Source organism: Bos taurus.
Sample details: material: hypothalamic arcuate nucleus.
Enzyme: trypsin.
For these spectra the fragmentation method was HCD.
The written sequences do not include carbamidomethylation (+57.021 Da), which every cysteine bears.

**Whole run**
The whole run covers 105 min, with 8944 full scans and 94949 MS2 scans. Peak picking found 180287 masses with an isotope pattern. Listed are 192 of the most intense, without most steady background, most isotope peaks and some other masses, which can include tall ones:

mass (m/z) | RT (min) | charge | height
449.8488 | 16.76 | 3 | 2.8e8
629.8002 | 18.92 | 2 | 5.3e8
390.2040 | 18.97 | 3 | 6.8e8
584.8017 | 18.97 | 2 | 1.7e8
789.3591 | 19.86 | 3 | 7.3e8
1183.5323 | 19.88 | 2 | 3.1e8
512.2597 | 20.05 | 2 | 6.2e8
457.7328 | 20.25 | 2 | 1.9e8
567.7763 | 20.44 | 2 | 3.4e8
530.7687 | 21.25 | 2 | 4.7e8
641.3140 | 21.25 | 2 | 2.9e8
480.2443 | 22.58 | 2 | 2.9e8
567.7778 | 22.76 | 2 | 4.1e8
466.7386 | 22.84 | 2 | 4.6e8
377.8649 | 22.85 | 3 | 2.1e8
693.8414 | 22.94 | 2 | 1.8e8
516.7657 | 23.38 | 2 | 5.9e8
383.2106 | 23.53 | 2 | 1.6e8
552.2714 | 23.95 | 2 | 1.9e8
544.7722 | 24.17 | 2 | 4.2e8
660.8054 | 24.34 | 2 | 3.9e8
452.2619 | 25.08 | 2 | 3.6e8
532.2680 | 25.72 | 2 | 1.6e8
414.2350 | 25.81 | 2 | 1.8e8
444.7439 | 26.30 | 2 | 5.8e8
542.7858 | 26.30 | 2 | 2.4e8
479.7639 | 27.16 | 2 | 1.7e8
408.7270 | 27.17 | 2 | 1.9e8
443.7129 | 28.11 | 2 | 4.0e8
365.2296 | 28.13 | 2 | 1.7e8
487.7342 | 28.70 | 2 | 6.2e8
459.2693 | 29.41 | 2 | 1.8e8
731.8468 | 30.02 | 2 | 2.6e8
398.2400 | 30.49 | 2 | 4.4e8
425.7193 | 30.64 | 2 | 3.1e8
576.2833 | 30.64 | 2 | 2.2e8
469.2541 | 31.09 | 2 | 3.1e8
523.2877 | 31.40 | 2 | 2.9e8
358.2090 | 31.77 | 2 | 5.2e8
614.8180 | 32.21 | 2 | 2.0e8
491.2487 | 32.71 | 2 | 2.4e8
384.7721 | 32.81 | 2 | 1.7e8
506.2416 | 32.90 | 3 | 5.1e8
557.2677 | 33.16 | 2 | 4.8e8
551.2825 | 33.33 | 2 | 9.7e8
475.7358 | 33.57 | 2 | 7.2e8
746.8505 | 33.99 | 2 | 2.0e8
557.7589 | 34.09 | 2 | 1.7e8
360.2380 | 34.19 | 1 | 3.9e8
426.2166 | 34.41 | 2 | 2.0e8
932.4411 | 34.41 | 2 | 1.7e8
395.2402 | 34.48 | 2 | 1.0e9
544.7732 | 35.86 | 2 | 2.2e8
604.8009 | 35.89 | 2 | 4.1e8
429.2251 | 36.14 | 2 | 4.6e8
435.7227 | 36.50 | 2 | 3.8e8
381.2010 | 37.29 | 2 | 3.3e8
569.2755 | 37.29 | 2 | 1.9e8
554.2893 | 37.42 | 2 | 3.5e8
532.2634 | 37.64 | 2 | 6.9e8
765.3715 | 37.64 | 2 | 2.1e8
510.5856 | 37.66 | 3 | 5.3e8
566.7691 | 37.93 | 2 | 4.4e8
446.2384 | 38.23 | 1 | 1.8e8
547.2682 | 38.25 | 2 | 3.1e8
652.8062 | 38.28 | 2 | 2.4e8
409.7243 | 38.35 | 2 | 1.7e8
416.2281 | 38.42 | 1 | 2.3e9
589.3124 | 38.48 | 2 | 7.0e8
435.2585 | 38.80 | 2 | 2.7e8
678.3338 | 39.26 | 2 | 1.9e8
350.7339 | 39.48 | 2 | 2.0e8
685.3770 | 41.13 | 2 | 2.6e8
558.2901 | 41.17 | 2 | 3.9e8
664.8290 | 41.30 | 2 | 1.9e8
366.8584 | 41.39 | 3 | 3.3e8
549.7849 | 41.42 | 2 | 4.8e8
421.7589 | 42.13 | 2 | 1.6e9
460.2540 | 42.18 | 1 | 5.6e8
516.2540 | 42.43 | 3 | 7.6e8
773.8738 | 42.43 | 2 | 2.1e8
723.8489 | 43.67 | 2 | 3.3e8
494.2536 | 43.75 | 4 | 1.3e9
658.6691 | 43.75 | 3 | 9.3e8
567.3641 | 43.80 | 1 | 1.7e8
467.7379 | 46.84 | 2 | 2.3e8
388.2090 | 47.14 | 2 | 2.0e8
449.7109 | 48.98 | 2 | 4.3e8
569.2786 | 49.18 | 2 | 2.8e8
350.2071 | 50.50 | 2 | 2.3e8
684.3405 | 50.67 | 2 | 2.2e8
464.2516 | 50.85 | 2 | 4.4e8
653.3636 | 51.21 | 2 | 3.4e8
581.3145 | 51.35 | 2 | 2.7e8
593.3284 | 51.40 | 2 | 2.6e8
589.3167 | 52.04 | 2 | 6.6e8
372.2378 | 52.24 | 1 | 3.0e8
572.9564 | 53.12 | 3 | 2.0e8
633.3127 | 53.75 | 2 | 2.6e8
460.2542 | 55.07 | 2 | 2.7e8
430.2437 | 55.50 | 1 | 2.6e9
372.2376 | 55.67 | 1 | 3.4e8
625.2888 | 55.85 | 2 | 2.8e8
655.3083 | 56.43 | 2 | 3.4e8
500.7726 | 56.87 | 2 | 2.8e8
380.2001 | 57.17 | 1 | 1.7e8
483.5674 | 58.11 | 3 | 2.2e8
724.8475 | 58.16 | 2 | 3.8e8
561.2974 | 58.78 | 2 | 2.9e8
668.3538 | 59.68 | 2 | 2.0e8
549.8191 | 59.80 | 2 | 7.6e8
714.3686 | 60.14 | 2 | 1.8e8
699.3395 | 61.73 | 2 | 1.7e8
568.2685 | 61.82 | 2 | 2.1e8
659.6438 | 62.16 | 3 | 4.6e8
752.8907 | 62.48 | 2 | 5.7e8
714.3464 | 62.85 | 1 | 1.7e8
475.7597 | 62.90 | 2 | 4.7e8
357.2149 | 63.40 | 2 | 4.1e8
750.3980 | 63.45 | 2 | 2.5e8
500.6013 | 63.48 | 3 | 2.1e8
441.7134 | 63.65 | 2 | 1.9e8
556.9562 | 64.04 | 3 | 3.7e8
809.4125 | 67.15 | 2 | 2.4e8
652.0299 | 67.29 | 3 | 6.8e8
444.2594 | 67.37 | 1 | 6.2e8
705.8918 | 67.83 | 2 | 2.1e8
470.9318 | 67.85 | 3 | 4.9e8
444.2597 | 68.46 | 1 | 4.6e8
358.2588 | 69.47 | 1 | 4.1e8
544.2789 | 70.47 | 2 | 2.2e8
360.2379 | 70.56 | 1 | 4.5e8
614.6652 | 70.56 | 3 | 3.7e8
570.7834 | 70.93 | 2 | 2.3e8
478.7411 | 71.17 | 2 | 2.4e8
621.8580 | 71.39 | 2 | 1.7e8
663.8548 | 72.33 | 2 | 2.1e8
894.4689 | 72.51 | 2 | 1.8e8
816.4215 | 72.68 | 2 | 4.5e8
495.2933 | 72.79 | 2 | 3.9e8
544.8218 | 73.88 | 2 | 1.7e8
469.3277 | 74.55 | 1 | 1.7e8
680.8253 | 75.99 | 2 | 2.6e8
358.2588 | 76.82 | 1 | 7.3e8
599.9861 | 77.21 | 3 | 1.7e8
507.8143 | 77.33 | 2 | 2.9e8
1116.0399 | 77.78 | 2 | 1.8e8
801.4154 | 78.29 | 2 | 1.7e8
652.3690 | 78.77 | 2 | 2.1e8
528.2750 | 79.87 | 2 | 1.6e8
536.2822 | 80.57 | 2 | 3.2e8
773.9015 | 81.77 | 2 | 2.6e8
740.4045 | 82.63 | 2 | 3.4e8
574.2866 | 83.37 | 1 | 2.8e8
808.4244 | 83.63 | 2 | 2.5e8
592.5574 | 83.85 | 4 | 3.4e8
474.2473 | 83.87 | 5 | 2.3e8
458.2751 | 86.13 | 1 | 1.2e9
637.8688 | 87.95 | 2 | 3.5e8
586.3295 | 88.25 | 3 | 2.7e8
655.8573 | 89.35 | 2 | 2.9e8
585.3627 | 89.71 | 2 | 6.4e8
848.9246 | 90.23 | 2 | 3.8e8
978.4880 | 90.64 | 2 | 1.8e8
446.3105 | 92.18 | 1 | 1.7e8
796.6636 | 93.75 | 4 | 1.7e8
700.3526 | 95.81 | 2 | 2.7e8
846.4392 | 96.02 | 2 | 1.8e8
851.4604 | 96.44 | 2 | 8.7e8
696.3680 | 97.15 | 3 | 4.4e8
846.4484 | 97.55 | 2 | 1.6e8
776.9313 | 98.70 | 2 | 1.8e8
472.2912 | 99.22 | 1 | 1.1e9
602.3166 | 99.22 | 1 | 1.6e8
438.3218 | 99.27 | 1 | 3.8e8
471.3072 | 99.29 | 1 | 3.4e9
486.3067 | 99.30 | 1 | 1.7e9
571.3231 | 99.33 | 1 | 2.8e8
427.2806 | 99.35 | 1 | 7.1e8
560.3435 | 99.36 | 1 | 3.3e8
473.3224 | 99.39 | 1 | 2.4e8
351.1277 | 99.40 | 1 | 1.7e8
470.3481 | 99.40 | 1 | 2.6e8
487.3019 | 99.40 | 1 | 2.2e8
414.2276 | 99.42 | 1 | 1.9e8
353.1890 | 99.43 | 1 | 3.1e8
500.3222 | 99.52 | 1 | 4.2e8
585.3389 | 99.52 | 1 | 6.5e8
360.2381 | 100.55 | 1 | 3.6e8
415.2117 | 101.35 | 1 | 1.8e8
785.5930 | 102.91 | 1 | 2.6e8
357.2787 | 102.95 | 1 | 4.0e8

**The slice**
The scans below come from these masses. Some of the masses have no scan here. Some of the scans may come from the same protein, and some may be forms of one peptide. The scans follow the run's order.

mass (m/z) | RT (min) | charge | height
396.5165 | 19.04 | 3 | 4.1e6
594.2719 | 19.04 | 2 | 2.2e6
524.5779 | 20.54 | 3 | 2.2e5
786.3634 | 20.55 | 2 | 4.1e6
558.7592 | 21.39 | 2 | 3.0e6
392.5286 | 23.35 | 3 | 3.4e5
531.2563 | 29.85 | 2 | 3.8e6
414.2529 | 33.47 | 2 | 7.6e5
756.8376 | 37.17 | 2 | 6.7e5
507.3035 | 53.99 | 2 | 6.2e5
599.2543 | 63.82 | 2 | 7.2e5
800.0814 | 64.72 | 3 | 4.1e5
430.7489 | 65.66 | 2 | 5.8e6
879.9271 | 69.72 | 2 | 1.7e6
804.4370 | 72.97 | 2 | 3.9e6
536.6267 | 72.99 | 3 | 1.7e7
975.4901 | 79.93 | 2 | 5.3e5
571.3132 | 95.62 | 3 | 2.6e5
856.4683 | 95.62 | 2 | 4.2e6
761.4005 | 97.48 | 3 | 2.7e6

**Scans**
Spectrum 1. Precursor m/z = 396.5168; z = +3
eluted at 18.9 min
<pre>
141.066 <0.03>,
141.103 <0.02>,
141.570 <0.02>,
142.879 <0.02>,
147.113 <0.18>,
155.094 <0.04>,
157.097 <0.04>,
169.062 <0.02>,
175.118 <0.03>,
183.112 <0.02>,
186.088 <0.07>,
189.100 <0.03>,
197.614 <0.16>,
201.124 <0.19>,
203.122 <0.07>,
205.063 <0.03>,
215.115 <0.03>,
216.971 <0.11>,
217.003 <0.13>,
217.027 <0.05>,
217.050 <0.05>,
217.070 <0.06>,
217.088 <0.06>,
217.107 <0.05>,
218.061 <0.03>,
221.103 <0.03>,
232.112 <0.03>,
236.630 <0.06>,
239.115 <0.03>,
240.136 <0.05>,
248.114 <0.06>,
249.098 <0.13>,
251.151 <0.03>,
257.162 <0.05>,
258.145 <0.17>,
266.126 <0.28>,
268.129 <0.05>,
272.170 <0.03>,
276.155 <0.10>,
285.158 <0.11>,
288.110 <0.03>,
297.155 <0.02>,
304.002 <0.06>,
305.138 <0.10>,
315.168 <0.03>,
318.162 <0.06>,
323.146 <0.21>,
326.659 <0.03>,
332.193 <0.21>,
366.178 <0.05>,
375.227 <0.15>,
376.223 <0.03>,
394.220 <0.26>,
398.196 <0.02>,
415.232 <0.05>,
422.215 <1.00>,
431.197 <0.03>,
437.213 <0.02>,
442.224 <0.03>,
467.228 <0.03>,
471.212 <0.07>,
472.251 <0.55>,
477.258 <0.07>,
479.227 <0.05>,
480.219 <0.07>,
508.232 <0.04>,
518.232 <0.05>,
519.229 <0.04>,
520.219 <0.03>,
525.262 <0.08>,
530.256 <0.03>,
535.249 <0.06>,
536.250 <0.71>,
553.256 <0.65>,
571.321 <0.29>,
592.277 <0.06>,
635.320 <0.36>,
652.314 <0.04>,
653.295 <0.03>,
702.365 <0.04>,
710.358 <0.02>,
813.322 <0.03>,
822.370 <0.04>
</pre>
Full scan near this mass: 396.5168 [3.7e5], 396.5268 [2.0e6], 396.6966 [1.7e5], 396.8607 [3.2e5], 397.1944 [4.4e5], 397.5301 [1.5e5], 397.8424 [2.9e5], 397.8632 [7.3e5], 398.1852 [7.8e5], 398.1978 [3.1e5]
Suggested sequence: DIHTEGCVEK
Match confidence: near certain
From: CD63 antigen (CD63, Q9XSK2)
Fragment assignments:
* 147.113 = y1
* 201.124 = a2
* 258.145 = y2-H2O
* 268.129 = y4^2
* 276.155 = y2
* 366.178 = b3
* 375.227 = y3
* 467.228 = b4
* 471.212 = y8-H2O^2
* 480.219 = y8^2
* 518.232 = y4-NH3
* 535.249 = y4
* 592.277 = y5
* 653.295 = b6
* 813.322 = b7
* 822.370 = y7

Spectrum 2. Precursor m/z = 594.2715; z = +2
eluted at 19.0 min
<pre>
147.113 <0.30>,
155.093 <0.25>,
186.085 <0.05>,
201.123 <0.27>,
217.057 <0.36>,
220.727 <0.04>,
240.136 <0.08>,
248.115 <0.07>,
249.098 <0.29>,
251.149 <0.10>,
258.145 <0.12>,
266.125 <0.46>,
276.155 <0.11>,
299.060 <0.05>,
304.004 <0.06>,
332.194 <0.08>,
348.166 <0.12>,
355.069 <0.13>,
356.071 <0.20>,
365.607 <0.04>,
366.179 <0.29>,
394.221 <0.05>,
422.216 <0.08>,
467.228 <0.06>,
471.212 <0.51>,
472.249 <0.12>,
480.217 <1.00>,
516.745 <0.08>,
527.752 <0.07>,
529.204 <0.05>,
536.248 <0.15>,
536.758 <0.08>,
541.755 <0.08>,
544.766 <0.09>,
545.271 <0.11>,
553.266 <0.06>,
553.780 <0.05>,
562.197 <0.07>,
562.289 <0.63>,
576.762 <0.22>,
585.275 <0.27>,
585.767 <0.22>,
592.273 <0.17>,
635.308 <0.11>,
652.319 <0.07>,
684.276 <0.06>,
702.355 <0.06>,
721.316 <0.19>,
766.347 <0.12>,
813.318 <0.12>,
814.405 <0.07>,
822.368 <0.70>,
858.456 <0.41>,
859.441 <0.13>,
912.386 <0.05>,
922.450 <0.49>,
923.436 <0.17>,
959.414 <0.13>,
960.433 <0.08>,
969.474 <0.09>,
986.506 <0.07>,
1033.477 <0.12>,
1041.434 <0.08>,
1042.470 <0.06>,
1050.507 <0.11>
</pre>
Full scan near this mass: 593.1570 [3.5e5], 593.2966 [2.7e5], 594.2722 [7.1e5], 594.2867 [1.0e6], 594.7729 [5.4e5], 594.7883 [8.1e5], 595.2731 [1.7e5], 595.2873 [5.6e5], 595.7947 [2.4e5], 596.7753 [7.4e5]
The same neutral mass as scan 1, in a different charge state and at about the same time. The peaks in common include that scan's b3, b4, b7, y1, y2, y5, y7 and y8^2.
Suggested sequence: DIHTEGCVEK
Match confidence: near certain
From: CD63 antigen (CD63, Q9XSK2)
Fragment assignments:
* 147.113 = y1
* 201.123 = a2
* 251.149 = int. IH
* 258.145 = y2-H2O
* 276.155 = y2
* 348.166 = b3-H2O
* 366.179 = b3
* 467.228 = b4
* 471.212 = y8-H2O^2
* 480.217 = y8^2
* 527.752 = y9-H2O^2
* 536.758 = y9^2
* 585.275 = prec-H2O^2
* 585.767 = prec-NH3^2
* 592.273 = y5
* 721.316 = y6
* 813.318 = b7
* 822.368 = y7
* 912.386 = b8
* 959.414 = y8
* 1041.434 = b9

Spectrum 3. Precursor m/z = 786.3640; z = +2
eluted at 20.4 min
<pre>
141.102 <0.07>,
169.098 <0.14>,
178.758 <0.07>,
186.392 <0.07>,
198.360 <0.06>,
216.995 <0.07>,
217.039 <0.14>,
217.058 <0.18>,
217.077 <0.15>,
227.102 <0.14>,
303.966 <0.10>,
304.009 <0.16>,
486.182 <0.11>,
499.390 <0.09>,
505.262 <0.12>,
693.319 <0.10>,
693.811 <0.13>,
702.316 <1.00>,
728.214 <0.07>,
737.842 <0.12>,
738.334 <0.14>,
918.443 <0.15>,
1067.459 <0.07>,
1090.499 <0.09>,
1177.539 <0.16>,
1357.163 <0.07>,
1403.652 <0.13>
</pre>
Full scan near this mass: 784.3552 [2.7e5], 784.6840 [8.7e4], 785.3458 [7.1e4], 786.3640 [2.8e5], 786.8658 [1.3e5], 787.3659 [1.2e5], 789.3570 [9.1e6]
Suggested sequence: PAPESGDGEQVTEQK
Match confidence: very likely
From: Ubiquitin carboxyl-terminal hydrolase (USP5, F1N3P2)
Fragment assignments:
* 141.102 = a2
* 169.098 = b2
* 227.102 = int. PE
* 486.182 = int. PESGD
* 505.262 = y4
* 693.319 = y13-H2O^2
* 693.811 = y13-NH3^2
* 702.316 = y13^2
* 737.842 = y14^2
* 918.443 = y8
* 1067.459 = b11
* 1090.499 = y10
* 1177.539 = y11
* 1403.652 = y13

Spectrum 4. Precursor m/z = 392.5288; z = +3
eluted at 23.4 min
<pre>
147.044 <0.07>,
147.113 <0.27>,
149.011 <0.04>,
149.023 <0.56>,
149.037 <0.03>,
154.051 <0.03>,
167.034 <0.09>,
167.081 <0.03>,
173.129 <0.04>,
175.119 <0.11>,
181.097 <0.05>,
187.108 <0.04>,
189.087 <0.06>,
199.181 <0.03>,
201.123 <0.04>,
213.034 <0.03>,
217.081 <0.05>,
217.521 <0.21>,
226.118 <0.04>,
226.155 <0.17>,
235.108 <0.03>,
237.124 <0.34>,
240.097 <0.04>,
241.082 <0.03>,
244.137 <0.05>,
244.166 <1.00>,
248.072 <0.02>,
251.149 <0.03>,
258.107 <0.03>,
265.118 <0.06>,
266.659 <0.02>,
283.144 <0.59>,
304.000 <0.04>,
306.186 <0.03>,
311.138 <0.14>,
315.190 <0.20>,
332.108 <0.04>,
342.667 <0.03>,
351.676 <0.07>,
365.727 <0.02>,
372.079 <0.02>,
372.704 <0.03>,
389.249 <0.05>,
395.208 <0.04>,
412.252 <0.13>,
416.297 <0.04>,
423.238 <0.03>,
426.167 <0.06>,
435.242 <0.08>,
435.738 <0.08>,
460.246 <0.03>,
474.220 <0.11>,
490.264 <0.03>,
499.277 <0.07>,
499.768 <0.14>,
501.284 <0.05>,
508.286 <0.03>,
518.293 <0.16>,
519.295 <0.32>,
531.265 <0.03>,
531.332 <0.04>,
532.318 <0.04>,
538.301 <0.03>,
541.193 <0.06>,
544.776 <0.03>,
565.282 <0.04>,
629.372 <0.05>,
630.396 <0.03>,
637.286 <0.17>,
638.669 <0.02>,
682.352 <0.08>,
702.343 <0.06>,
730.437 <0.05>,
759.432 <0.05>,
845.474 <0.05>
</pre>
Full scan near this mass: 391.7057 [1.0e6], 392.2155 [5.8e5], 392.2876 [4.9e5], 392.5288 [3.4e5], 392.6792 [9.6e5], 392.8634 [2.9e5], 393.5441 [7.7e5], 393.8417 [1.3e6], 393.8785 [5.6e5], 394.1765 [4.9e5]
Suggested sequence: SCLIHTTSEK
Match confidence: very likely
From: Zinc transporter ZIP6 (SLC39A6, A0AAA9TNK4)
Fragment assignments:
* 147.113 = y1
* 248.072 = b2
* 283.144 = y5^2
* 342.667 = y6-H2O^2
* 351.676 = y6^2
* 544.776 = y9^2
* 565.282 = y5
* 702.343 = y6

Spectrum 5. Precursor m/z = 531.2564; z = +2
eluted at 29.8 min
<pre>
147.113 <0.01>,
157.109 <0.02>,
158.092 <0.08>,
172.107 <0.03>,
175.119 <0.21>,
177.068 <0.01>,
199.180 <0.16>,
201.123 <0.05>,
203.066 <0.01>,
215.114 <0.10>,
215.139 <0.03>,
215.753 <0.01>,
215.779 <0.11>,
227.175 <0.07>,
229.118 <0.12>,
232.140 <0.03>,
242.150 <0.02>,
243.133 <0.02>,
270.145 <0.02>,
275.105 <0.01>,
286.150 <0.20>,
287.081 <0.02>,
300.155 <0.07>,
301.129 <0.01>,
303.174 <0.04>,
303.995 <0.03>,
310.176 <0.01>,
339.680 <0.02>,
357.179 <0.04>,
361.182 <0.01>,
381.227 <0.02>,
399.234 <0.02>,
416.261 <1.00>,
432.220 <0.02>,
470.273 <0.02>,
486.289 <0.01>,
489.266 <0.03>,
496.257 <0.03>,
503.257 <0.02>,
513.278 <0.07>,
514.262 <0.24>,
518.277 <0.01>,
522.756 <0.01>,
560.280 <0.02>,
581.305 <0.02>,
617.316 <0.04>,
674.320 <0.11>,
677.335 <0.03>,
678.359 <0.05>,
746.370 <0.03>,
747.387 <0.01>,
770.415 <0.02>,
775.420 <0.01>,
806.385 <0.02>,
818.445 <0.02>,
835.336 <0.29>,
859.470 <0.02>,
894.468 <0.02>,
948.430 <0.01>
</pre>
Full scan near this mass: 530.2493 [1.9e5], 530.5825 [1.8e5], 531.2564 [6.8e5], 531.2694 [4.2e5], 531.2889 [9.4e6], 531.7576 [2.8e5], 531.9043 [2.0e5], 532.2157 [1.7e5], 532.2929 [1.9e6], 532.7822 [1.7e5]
Suggested sequence: EVGALCAEGR
Match confidence: very likely
From: Interactor of little elongation complex ELL subunit 1 (ICE1, A0AAA9SPJ5)
Fragment assignments:
* 157.109 = y1-H2O
* 158.092 = y1-NH3
* 175.119 = y1
* 201.123 = a2
* 215.114 = y2-NH3
* 229.118 = b2
* 232.140 = y2
* 357.179 = b4
* 361.182 = y3
* 432.220 = y4

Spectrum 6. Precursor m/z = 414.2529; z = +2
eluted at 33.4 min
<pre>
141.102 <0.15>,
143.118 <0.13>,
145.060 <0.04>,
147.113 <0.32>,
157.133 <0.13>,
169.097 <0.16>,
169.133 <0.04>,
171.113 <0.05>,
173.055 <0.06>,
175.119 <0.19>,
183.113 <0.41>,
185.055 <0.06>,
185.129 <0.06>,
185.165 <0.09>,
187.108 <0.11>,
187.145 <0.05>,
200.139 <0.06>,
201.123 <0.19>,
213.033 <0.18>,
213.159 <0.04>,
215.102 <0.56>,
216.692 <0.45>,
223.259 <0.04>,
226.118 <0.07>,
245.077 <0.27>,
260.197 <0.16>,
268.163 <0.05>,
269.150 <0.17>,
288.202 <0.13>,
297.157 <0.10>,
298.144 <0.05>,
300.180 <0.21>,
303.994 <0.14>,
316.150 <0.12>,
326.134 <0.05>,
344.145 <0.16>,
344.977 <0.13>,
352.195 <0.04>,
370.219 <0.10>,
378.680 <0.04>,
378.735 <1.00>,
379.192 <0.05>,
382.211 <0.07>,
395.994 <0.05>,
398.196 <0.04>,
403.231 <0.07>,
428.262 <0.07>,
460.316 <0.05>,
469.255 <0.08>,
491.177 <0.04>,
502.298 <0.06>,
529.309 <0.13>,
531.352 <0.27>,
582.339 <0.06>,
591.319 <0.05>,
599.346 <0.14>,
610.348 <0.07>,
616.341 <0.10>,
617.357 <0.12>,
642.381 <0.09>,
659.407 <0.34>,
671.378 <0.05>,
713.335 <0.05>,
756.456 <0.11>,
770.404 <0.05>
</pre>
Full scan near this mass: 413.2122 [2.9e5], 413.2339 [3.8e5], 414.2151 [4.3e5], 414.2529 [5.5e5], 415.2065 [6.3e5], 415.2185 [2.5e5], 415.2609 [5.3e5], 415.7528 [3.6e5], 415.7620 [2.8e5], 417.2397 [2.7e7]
Suggested sequence: APQASILK
Match confidence: near certain
From: Ring finger protein 214 (RNF214, A0AAA9TSF9)
Fragment assignments:
* 141.102 = a2
* 147.113 = y1
* 169.097 = b2
* 260.197 = y2
* 297.157 = b3
* 370.219 = y7-NH3^2
* 378.735 = y7^2
* 460.316 = y4
* 531.352 = y5
* 642.381 = y6-NH3
* 659.407 = y6
* 756.456 = y7

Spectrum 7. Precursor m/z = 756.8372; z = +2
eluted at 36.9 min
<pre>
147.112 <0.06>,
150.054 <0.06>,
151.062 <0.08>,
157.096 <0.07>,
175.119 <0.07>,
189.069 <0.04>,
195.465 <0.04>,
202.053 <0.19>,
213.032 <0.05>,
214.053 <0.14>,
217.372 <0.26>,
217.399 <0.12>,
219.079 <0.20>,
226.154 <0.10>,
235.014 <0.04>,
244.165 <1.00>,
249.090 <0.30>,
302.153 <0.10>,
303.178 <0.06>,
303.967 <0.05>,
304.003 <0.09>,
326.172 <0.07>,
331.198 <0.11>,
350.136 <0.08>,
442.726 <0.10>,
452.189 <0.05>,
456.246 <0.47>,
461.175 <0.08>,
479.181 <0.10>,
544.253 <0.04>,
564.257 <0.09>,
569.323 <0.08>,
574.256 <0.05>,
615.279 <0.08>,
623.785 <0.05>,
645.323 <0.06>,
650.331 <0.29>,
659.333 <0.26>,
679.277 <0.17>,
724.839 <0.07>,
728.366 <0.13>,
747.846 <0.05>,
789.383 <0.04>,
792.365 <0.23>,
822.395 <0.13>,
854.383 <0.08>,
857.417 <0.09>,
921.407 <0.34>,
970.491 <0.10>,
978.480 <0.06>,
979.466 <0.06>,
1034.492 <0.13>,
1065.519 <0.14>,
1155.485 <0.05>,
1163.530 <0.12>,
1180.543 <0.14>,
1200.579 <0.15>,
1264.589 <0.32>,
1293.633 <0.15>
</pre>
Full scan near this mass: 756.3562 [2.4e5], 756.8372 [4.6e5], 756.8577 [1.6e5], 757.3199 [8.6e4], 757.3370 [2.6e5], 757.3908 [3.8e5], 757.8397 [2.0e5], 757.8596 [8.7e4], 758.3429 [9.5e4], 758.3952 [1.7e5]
Suggested sequence: TM(+15.99)TELEIDM(+15.99)NQR
Match confidence: near certain
From: Ubiquitin carboxyl-terminal hydrolase (USP5, F1N3P2)
Fragment assignments:
* 175.119 = y1
* 249.090 = b2
* 303.178 = y2
* 350.136 = b3
* 461.175 = b4-H2O
* 479.181 = b4
* 564.257 = y4
* 574.256 = b5-H2O
* 623.785 = y10-H2O^2
* 679.277 = y5
* 724.839 = prec-CH4SO^2
* 728.366 = y6-CH4SO
* 792.365 = y6
* 921.407 = y7
* 970.491 = y8-CH4SO
* 1034.492 = y8
* 1163.530 = y9
* 1200.579 = y10-CH4SO
* 1264.589 = y10
Probably co-isolated: AM(+15.99)LDSGVYPSGSPSK/2 at m/z 756.36, with y1 147.112, b2 219.079, y3 331.198, y7 659.333, y8 822.395, y11 1065.519, y12 1180.543, y13 1293.633

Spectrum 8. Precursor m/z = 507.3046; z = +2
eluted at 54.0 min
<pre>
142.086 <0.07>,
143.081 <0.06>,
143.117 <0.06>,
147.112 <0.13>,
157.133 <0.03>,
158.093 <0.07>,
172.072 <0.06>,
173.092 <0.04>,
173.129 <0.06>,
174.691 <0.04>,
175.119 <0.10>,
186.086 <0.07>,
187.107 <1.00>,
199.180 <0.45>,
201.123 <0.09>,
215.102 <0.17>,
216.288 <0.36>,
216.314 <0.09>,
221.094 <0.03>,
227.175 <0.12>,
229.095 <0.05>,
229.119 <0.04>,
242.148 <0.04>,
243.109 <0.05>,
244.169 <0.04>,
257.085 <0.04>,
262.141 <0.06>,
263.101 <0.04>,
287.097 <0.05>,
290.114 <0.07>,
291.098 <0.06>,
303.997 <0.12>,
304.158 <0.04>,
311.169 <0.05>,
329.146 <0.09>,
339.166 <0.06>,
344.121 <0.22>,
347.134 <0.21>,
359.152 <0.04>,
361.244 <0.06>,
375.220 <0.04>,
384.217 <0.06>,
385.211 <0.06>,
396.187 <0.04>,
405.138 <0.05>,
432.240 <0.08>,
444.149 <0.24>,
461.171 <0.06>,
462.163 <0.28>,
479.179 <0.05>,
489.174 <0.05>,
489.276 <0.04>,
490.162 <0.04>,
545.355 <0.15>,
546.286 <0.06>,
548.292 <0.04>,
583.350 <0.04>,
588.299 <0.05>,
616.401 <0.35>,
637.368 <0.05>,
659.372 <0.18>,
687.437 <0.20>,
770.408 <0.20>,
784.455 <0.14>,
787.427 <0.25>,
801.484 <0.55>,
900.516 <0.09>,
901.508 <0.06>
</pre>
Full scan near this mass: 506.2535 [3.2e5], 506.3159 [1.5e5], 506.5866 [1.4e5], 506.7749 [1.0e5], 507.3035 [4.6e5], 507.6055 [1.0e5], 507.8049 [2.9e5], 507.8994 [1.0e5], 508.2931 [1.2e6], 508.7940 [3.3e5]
Suggested sequence: LLQNIGIDK
Match confidence: near certain
From: Zinc transporter ZIP6 (SLC39A6, A0AAA9TNK4)
Fragment assignments:
* 147.112 = y1
* 199.180 = a2
* 227.175 = b2
* 262.141 = y2
* 375.220 = y3
* 385.211 = y7-H2O^2
* 432.240 = y4
* 659.372 = y6
* 770.408 = y7-NH3
* 787.427 = y7
* 900.516 = y8

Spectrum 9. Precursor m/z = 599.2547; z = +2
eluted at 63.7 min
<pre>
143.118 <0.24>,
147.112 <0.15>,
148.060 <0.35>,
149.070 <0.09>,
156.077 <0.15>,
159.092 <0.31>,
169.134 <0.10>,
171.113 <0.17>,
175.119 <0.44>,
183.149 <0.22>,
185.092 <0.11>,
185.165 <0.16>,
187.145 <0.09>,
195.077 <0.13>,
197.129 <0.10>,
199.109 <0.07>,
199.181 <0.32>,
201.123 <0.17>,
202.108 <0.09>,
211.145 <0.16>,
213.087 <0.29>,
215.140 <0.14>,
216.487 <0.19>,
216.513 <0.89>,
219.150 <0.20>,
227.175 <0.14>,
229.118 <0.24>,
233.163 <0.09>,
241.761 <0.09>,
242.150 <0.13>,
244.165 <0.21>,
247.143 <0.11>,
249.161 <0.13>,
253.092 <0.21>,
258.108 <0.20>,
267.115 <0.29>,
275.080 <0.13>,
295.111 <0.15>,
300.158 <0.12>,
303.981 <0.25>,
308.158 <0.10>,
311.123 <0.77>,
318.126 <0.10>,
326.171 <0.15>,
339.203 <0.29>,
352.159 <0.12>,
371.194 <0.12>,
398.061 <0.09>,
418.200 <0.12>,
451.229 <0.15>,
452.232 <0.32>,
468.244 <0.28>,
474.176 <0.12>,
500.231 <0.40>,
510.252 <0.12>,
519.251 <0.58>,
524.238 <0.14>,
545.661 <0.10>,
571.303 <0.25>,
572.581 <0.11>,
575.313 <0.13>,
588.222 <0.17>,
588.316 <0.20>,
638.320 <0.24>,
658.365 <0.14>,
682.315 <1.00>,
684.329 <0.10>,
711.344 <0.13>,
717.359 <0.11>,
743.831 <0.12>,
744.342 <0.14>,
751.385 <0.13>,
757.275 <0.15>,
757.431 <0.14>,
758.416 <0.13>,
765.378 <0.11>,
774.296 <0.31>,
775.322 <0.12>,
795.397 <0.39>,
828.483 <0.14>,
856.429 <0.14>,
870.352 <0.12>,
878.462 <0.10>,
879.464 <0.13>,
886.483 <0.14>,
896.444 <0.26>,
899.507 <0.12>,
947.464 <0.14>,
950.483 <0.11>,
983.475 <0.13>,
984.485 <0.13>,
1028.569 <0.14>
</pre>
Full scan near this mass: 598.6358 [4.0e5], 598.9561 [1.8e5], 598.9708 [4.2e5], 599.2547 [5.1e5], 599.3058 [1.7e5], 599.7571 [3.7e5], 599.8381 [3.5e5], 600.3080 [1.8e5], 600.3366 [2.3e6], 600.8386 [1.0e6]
Suggested sequence: NCAQNWIYE
Match confidence: very likely
From: a variant or close relative of Nucleoside diphosphate kinase A 2 (NME1-2, P52175)
Fragment assignments:
* 148.060 = y1
* 159.092 = imm. W
* 275.080 = b2
* 311.123 = y2
* 318.126 = a3
* 474.176 = b4
* 588.222 = b5
* 757.275 = b6-NH3
* 774.296 = b6
* 870.352 = b7-NH3

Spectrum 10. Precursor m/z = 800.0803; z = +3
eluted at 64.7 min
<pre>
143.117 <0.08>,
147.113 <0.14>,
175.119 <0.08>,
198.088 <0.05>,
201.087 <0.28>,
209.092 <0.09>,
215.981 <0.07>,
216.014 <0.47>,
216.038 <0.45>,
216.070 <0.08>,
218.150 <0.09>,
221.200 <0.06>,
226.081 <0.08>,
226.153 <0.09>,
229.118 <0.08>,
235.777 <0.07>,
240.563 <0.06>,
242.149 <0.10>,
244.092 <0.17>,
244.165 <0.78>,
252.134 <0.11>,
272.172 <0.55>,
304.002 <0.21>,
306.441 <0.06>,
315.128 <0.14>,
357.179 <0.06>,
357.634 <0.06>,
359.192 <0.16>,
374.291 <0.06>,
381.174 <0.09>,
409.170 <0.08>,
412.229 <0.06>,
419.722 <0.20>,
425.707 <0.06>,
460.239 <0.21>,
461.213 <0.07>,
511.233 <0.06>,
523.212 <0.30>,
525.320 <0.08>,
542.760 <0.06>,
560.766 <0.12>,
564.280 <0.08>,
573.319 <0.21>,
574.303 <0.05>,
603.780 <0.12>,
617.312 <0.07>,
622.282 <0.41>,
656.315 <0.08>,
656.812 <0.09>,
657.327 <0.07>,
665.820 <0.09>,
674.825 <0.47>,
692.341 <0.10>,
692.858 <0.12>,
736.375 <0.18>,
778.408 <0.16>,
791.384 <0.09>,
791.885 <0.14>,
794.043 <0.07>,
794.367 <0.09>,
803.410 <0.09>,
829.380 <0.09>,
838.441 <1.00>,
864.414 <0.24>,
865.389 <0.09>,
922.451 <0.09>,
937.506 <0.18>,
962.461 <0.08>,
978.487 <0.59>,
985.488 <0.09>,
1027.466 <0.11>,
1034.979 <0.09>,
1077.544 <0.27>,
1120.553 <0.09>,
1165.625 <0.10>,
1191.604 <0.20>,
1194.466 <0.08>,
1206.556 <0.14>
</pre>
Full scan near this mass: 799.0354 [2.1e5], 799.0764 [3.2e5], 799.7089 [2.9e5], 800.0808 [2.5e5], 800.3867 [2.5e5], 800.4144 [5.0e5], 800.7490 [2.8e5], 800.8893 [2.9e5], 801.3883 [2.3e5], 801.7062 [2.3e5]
Suggested sequence: AGGM(+15.99)ATTGKETVLDIVPTDIHQK
Match confidence: very likely
From: Fructose-1,6-bisphosphatase 1 (FBP1, Q3SZB7)
Fragment assignments:
* 147.113 = y1
* 359.192 = int. KET
* 412.229 = y3
* 419.722 = y7^2
* 511.233 = b11^2
* 525.320 = y4
* 560.766 = b12^2
* 564.280 = int. PTDIH
* 574.303 = y10-H2O^2
* 617.312 = b13^2
* 665.820 = b14-H2O^2
* 674.825 = b14^2
* 791.384 = b9
* 838.441 = y7
* 937.506 = y8
* 985.488 = b20-NH3^2
* 1165.625 = y10

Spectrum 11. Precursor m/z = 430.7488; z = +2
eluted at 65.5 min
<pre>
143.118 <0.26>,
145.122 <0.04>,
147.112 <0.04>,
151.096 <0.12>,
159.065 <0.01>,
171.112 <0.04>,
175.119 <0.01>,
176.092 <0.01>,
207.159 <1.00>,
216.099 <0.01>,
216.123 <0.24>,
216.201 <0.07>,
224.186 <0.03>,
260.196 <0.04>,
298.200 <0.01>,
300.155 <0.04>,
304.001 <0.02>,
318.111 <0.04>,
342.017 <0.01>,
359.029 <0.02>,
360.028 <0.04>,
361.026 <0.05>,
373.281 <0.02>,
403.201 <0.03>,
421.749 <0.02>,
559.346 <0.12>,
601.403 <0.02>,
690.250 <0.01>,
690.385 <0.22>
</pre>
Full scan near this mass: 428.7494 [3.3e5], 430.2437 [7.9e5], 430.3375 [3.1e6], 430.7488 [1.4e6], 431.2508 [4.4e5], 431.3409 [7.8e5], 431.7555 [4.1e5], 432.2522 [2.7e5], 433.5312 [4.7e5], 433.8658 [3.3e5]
Suggested sequence: GLMGEIIK
Match confidence: near certain
From: Nucleoside diphosphate kinase A 2 (NME1-2, P52175)
Fragment assignments:
* 143.118 = a2
* 147.112 = y1
* 171.112 = b2
* 260.196 = y2
* 300.155 = int. GEI
* 318.111 = int. MGE
* 373.281 = y3
* 421.749 = prec-H2O^2
* 559.346 = y5
* 690.385 = y6

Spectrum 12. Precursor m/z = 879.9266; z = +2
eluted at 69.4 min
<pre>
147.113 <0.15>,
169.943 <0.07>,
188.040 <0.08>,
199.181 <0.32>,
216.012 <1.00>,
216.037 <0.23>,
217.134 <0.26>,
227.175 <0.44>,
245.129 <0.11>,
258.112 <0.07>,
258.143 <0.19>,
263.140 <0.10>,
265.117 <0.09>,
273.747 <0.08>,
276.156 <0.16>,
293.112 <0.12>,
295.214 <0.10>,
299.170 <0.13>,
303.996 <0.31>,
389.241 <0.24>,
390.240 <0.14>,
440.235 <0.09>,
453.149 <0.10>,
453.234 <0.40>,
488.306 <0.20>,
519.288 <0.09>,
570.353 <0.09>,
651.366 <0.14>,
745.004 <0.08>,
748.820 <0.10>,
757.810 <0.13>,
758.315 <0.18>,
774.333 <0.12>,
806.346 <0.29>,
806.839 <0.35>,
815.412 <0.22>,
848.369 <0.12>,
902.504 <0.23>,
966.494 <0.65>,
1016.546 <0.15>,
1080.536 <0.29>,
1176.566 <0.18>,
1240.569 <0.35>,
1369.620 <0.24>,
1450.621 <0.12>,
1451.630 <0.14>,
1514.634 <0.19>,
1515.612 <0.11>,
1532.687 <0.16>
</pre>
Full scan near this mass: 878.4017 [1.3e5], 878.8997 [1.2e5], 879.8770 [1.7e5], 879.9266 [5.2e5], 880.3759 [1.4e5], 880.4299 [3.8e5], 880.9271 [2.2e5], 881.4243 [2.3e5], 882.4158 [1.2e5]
Suggested sequence: LLYECNPM(+15.99)AYVIEK
Match confidence: near certain
From: Fructose-1,6-bisphosphatase 1 (FBP1, Q3SZB7)
Fragment assignments:
* 147.113 = y1
* 199.181 = a2
* 227.175 = b2
* 258.143 = y2-H2O
* 276.156 = y2
* 389.241 = y3
* 390.240 = b3
* 488.306 = y4
* 519.288 = b4
* 651.366 = y5
* 758.315 = y12-NH3^2
* 902.504 = y8-CH4SO
* 966.494 = y8
* 1016.546 = y9-CH4SO
* 1080.536 = y9
* 1176.566 = y10-CH4SO
* 1240.569 = y10
* 1369.620 = y11
* 1532.687 = y12

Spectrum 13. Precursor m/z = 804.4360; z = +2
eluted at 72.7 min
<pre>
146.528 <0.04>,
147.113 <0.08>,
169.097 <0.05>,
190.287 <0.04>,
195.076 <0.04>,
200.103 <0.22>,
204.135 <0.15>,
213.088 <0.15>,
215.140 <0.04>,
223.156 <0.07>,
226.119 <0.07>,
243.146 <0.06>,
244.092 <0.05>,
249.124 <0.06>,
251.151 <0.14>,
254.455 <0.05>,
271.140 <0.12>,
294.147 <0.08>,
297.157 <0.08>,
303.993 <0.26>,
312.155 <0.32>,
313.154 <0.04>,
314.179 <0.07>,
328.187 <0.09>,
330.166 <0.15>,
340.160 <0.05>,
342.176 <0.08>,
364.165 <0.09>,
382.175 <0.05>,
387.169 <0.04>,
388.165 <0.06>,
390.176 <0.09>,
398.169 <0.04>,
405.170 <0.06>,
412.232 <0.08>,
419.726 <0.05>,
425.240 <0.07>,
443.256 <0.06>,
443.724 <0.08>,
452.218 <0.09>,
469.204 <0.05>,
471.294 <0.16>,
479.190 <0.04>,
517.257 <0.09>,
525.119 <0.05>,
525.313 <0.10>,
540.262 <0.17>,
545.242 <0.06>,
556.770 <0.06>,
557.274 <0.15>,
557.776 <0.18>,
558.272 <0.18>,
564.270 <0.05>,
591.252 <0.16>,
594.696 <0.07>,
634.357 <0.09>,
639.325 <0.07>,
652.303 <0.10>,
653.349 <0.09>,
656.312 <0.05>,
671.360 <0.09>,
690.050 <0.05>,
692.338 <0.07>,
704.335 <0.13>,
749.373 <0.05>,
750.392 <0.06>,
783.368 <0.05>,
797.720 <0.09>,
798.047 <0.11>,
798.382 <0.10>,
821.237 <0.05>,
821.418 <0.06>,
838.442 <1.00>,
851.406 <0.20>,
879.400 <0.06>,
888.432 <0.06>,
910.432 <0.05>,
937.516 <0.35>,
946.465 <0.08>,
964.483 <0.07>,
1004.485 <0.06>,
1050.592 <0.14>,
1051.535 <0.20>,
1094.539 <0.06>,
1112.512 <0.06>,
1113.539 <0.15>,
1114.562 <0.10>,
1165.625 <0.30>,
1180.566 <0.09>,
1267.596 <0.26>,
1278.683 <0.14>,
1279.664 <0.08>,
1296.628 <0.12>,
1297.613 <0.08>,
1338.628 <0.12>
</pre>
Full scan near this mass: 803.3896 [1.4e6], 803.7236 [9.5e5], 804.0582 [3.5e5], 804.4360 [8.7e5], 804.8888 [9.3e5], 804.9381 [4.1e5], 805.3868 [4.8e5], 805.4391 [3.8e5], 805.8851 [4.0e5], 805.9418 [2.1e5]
Against scan 10, the neutral mass is about 790.36 Da lighter. Recurring here: that scan's y1, y3, y4, y7, y7^2, y8 and y10.
Suggested sequence: ETVLDIVPTDIHQK
Match confidence: near certain
From: Fructose-1,6-bisphosphatase 1 (FBP1, Q3SZB7)
Fragment assignments:
* 147.113 = y1
* 213.088 = b2-H2O
* 312.155 = b3-H2O
* 328.187 = int. VLD
* 330.166 = b3
* 412.232 = y3
* 419.726 = y7^2
* 425.240 = b4-H2O
* 443.256 = b4
* 525.313 = y4
* 540.262 = b5-H2O
* 558.272 = b5
* 653.349 = b6-H2O
* 671.360 = b6
* 692.338 = int. PTDIHQ
* 821.418 = y7-NH3
* 838.442 = y7
* 937.516 = y8
* 1050.592 = y9
* 1165.625 = y10
* 1278.683 = y11
Probably co-isolated: AGAAASESLFISNHAY/2 at m/z 804.89, with b3 200.103, b4 271.140, b5 342.176, y3 390.176, y5 591.252, y6 704.335, y7 851.406, y8 964.483, y10 1180.566, y11 1267.596, y12 1338.628

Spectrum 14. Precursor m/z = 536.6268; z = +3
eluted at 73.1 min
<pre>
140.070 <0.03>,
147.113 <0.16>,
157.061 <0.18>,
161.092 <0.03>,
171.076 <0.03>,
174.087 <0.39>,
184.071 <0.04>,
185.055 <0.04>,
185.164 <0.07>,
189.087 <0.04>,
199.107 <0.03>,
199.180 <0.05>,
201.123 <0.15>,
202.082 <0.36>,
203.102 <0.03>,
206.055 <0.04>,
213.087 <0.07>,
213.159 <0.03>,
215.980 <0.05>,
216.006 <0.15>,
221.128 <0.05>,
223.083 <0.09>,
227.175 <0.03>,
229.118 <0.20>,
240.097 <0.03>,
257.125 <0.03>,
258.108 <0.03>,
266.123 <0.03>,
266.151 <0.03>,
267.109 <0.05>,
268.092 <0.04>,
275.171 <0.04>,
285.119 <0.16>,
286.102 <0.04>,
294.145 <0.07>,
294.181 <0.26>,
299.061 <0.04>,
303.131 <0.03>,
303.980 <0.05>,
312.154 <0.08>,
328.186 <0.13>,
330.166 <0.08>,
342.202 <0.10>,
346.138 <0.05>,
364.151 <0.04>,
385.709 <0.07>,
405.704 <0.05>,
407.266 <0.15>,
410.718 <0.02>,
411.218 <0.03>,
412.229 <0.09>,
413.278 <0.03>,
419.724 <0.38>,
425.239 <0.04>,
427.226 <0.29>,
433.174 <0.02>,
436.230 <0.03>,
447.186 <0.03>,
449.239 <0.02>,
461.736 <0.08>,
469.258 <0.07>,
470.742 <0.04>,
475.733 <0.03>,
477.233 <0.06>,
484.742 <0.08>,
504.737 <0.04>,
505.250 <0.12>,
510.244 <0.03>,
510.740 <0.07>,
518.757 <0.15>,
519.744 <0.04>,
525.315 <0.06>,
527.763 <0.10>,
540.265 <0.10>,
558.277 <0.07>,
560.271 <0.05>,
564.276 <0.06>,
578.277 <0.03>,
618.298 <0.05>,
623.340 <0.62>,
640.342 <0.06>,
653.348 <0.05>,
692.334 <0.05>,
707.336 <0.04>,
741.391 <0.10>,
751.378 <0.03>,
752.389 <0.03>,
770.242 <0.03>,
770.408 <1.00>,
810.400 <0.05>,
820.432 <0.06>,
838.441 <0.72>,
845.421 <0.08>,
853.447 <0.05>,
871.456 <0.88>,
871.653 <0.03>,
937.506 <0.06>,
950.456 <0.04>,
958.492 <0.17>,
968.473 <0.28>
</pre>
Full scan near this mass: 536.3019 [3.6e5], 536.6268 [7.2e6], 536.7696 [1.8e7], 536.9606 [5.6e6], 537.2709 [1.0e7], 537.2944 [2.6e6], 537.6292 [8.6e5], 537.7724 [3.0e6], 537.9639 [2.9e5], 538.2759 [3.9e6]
The same neutral mass as scan 13, in a different charge state and at about the same time. Recurring here: scan 13's b3, b5, y1, y3, y4, y7, y7^2 and y8.
Suggested sequence: ETVLDIVPTDIHQK
Match confidence: near certain
From: Fructose-1,6-bisphosphatase 1 (FBP1, Q3SZB7)
Fragment assignments:
* 147.113 = y1
* 203.102 = a2
* 213.087 = b2-H2O
* 275.171 = y2
* 312.154 = b3-H2O
* 328.186 = int. VLD
* 330.166 = b3
* 342.202 = int. LDI
* 410.718 = y7-H2O^2
* 412.229 = y3
* 419.724 = y7^2
* 425.239 = b4-H2O
* 469.258 = y8^2
* 525.315 = y4
* 540.265 = b5-H2O
* 558.277 = b5
* 564.276 = int. PTDIH
* 640.342 = y5
* 653.348 = b6-H2O
* 692.334 = int. PTDIHQ
* 741.391 = y6
* 820.432 = y7-H2O
* 838.441 = y7
* 937.506 = y8
Probably co-isolated: NSTFSELFK/2 at m/z 536.77, with b2 202.082, y2 294.181, b3 303.131, y3 407.266, y5 623.340, y6 770.408, y7 871.456, y8 958.492

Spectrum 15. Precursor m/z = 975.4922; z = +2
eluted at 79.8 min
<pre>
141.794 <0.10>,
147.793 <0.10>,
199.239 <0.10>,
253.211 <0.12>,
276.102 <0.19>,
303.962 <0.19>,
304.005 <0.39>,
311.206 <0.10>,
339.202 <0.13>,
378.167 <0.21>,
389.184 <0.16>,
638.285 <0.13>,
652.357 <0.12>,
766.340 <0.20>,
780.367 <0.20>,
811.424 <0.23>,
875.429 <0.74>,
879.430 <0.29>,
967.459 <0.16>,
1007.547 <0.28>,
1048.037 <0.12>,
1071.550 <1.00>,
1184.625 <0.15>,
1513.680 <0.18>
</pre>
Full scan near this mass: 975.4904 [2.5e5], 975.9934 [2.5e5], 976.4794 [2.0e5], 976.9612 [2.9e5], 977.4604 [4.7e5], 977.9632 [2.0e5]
Suggested sequence: VDYIM(+15.99)QLPVPM(+15.99)DAALNK
Match confidence: very likely
From: Ubiquitin carboxyl-terminal hydrolase (USP5, F1N3P2)
Fragment assignments:
* 276.102 = int. M(+15.99)Q
* 339.202 = int. QLP
* 378.167 = b3
* 389.184 = int. IM(+15.99)Q
* 638.285 = b5
* 766.340 = b6
* 875.429 = y8
* 879.430 = b7
* 1007.547 = y10-CH4SO
* 1071.550 = y10
* 1184.625 = y11

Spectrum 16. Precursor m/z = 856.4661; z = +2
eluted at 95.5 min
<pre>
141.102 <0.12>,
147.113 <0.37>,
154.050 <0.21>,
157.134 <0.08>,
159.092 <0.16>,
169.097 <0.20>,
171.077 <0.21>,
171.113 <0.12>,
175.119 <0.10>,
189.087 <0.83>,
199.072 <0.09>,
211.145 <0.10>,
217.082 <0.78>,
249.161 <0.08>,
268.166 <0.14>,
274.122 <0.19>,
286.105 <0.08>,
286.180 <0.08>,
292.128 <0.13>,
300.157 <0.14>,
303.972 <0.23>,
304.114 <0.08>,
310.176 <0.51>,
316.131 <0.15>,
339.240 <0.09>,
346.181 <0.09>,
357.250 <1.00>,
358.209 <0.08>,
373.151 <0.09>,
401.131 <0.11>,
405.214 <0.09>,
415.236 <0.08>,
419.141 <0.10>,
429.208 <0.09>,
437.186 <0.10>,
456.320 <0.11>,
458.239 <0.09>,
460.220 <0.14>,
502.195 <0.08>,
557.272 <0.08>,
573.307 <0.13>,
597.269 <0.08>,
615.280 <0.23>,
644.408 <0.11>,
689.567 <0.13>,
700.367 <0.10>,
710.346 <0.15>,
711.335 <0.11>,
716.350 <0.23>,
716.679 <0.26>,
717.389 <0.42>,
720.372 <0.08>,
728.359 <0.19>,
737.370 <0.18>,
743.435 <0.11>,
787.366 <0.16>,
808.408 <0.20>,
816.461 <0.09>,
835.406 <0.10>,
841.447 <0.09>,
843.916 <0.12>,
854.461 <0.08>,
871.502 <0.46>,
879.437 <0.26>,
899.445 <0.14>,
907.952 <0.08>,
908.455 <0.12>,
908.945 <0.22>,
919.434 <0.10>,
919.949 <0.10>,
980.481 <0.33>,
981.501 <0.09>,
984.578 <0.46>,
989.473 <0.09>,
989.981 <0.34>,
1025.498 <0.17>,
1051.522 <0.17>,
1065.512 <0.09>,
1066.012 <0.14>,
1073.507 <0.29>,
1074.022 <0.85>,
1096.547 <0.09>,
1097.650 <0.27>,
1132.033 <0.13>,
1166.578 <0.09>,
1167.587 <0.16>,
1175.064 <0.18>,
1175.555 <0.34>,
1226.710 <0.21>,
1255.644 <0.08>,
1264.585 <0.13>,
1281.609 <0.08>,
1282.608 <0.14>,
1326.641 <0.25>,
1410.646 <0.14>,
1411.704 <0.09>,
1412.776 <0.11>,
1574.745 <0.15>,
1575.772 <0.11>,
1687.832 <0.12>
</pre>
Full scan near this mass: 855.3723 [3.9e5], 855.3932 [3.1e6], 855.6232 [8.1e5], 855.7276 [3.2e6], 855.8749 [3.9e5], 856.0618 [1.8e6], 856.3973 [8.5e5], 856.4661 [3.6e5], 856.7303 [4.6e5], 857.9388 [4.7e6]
Suggested sequence: IGEWELIQESAVPLK
Match confidence: near certain
From: Ubiquitin carboxyl-terminal hydrolase (USP5, F1N3P2)
Fragment assignments:
* 147.113 = y1
* 159.092 = imm. W
* 171.113 = b2
* 268.166 = int. AVP
* 300.157 = b3
* 339.240 = y3-H2O
* 357.250 = y3
* 373.151 = int. GEW
* 456.320 = y4
* 502.195 = int. GEWE
* 597.269 = b5-H2O
* 615.280 = b5
* 700.367 = a6
* 710.346 = b6-H2O
* 728.359 = b6
* 743.435 = y7
* 841.447 = b7
* 854.461 = y8-NH3
* 871.502 = y8
* 984.578 = y9
* 1097.650 = y10
* 1167.587 = b10-H2O
* 1226.710 = y11
* 1412.776 = y12

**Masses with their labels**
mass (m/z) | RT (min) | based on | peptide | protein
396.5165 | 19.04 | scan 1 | DIHTEGCVEK | CD63
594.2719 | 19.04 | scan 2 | DIHTEGCVEK | CD63
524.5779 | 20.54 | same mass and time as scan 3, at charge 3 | PAPESGDGEQVTEQK | USP5
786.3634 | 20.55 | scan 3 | PAPESGDGEQVTEQK | USP5
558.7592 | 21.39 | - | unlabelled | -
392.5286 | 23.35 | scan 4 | SCLIHTTSEK | SLC39A6
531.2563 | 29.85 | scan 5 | EVGALCAEGR | ICE1
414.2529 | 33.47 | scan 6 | APQASILK | RNF214
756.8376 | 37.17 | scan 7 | TM(+15.99)TELEIDM(+15.99)NQR | USP5
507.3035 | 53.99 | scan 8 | LLQNIGIDK | SLC39A6
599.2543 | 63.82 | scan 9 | NCAQNWIYE | a variant or close relative of NME1-2
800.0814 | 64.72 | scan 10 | AGGM(+15.99)ATTGKETVLDIVPTDIHQK | FBP1
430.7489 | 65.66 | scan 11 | GLMGEIIK | NME1-2
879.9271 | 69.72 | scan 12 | LLYECNPM(+15.99)AYVIEK | FBP1
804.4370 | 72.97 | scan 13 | ETVLDIVPTDIHQK | FBP1
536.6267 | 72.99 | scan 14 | ETVLDIVPTDIHQK | FBP1
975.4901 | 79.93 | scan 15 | VDYIM(+15.99)QLPVPM(+15.99)DAALNK | USP5
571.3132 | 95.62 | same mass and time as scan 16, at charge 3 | IGEWELIQESAVPLK | USP5
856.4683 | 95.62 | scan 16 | IGEWELIQESAVPLK | USP5
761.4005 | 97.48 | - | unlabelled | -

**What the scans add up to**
- Scans 3, 7, 15 and 16: 4 peptides of Ubiquitin carboxyl-terminal hydrolase (USP5, F1N3P2). These scans cover residues 292-318, 392-406 and 483-499 of its 858 residues.
- Scans 4 and 8: 2 peptides of Zinc transporter ZIP6 (SLC39A6, A0AAA9TNK4). These scans cover residues 79-87 and 293-302 of its 747 residues.
- Scans 9 and 11: 2 peptides of Nucleoside diphosphate kinase A 2 (NME1-2, P52175) or of its close relatives.
- Scans 10, 12, 13 and 14: 3 peptides of Fructose-1,6-bisphosphatase 1 (FBP1, Q3SZB7). These scans cover residues 278-314 of its 338 residues.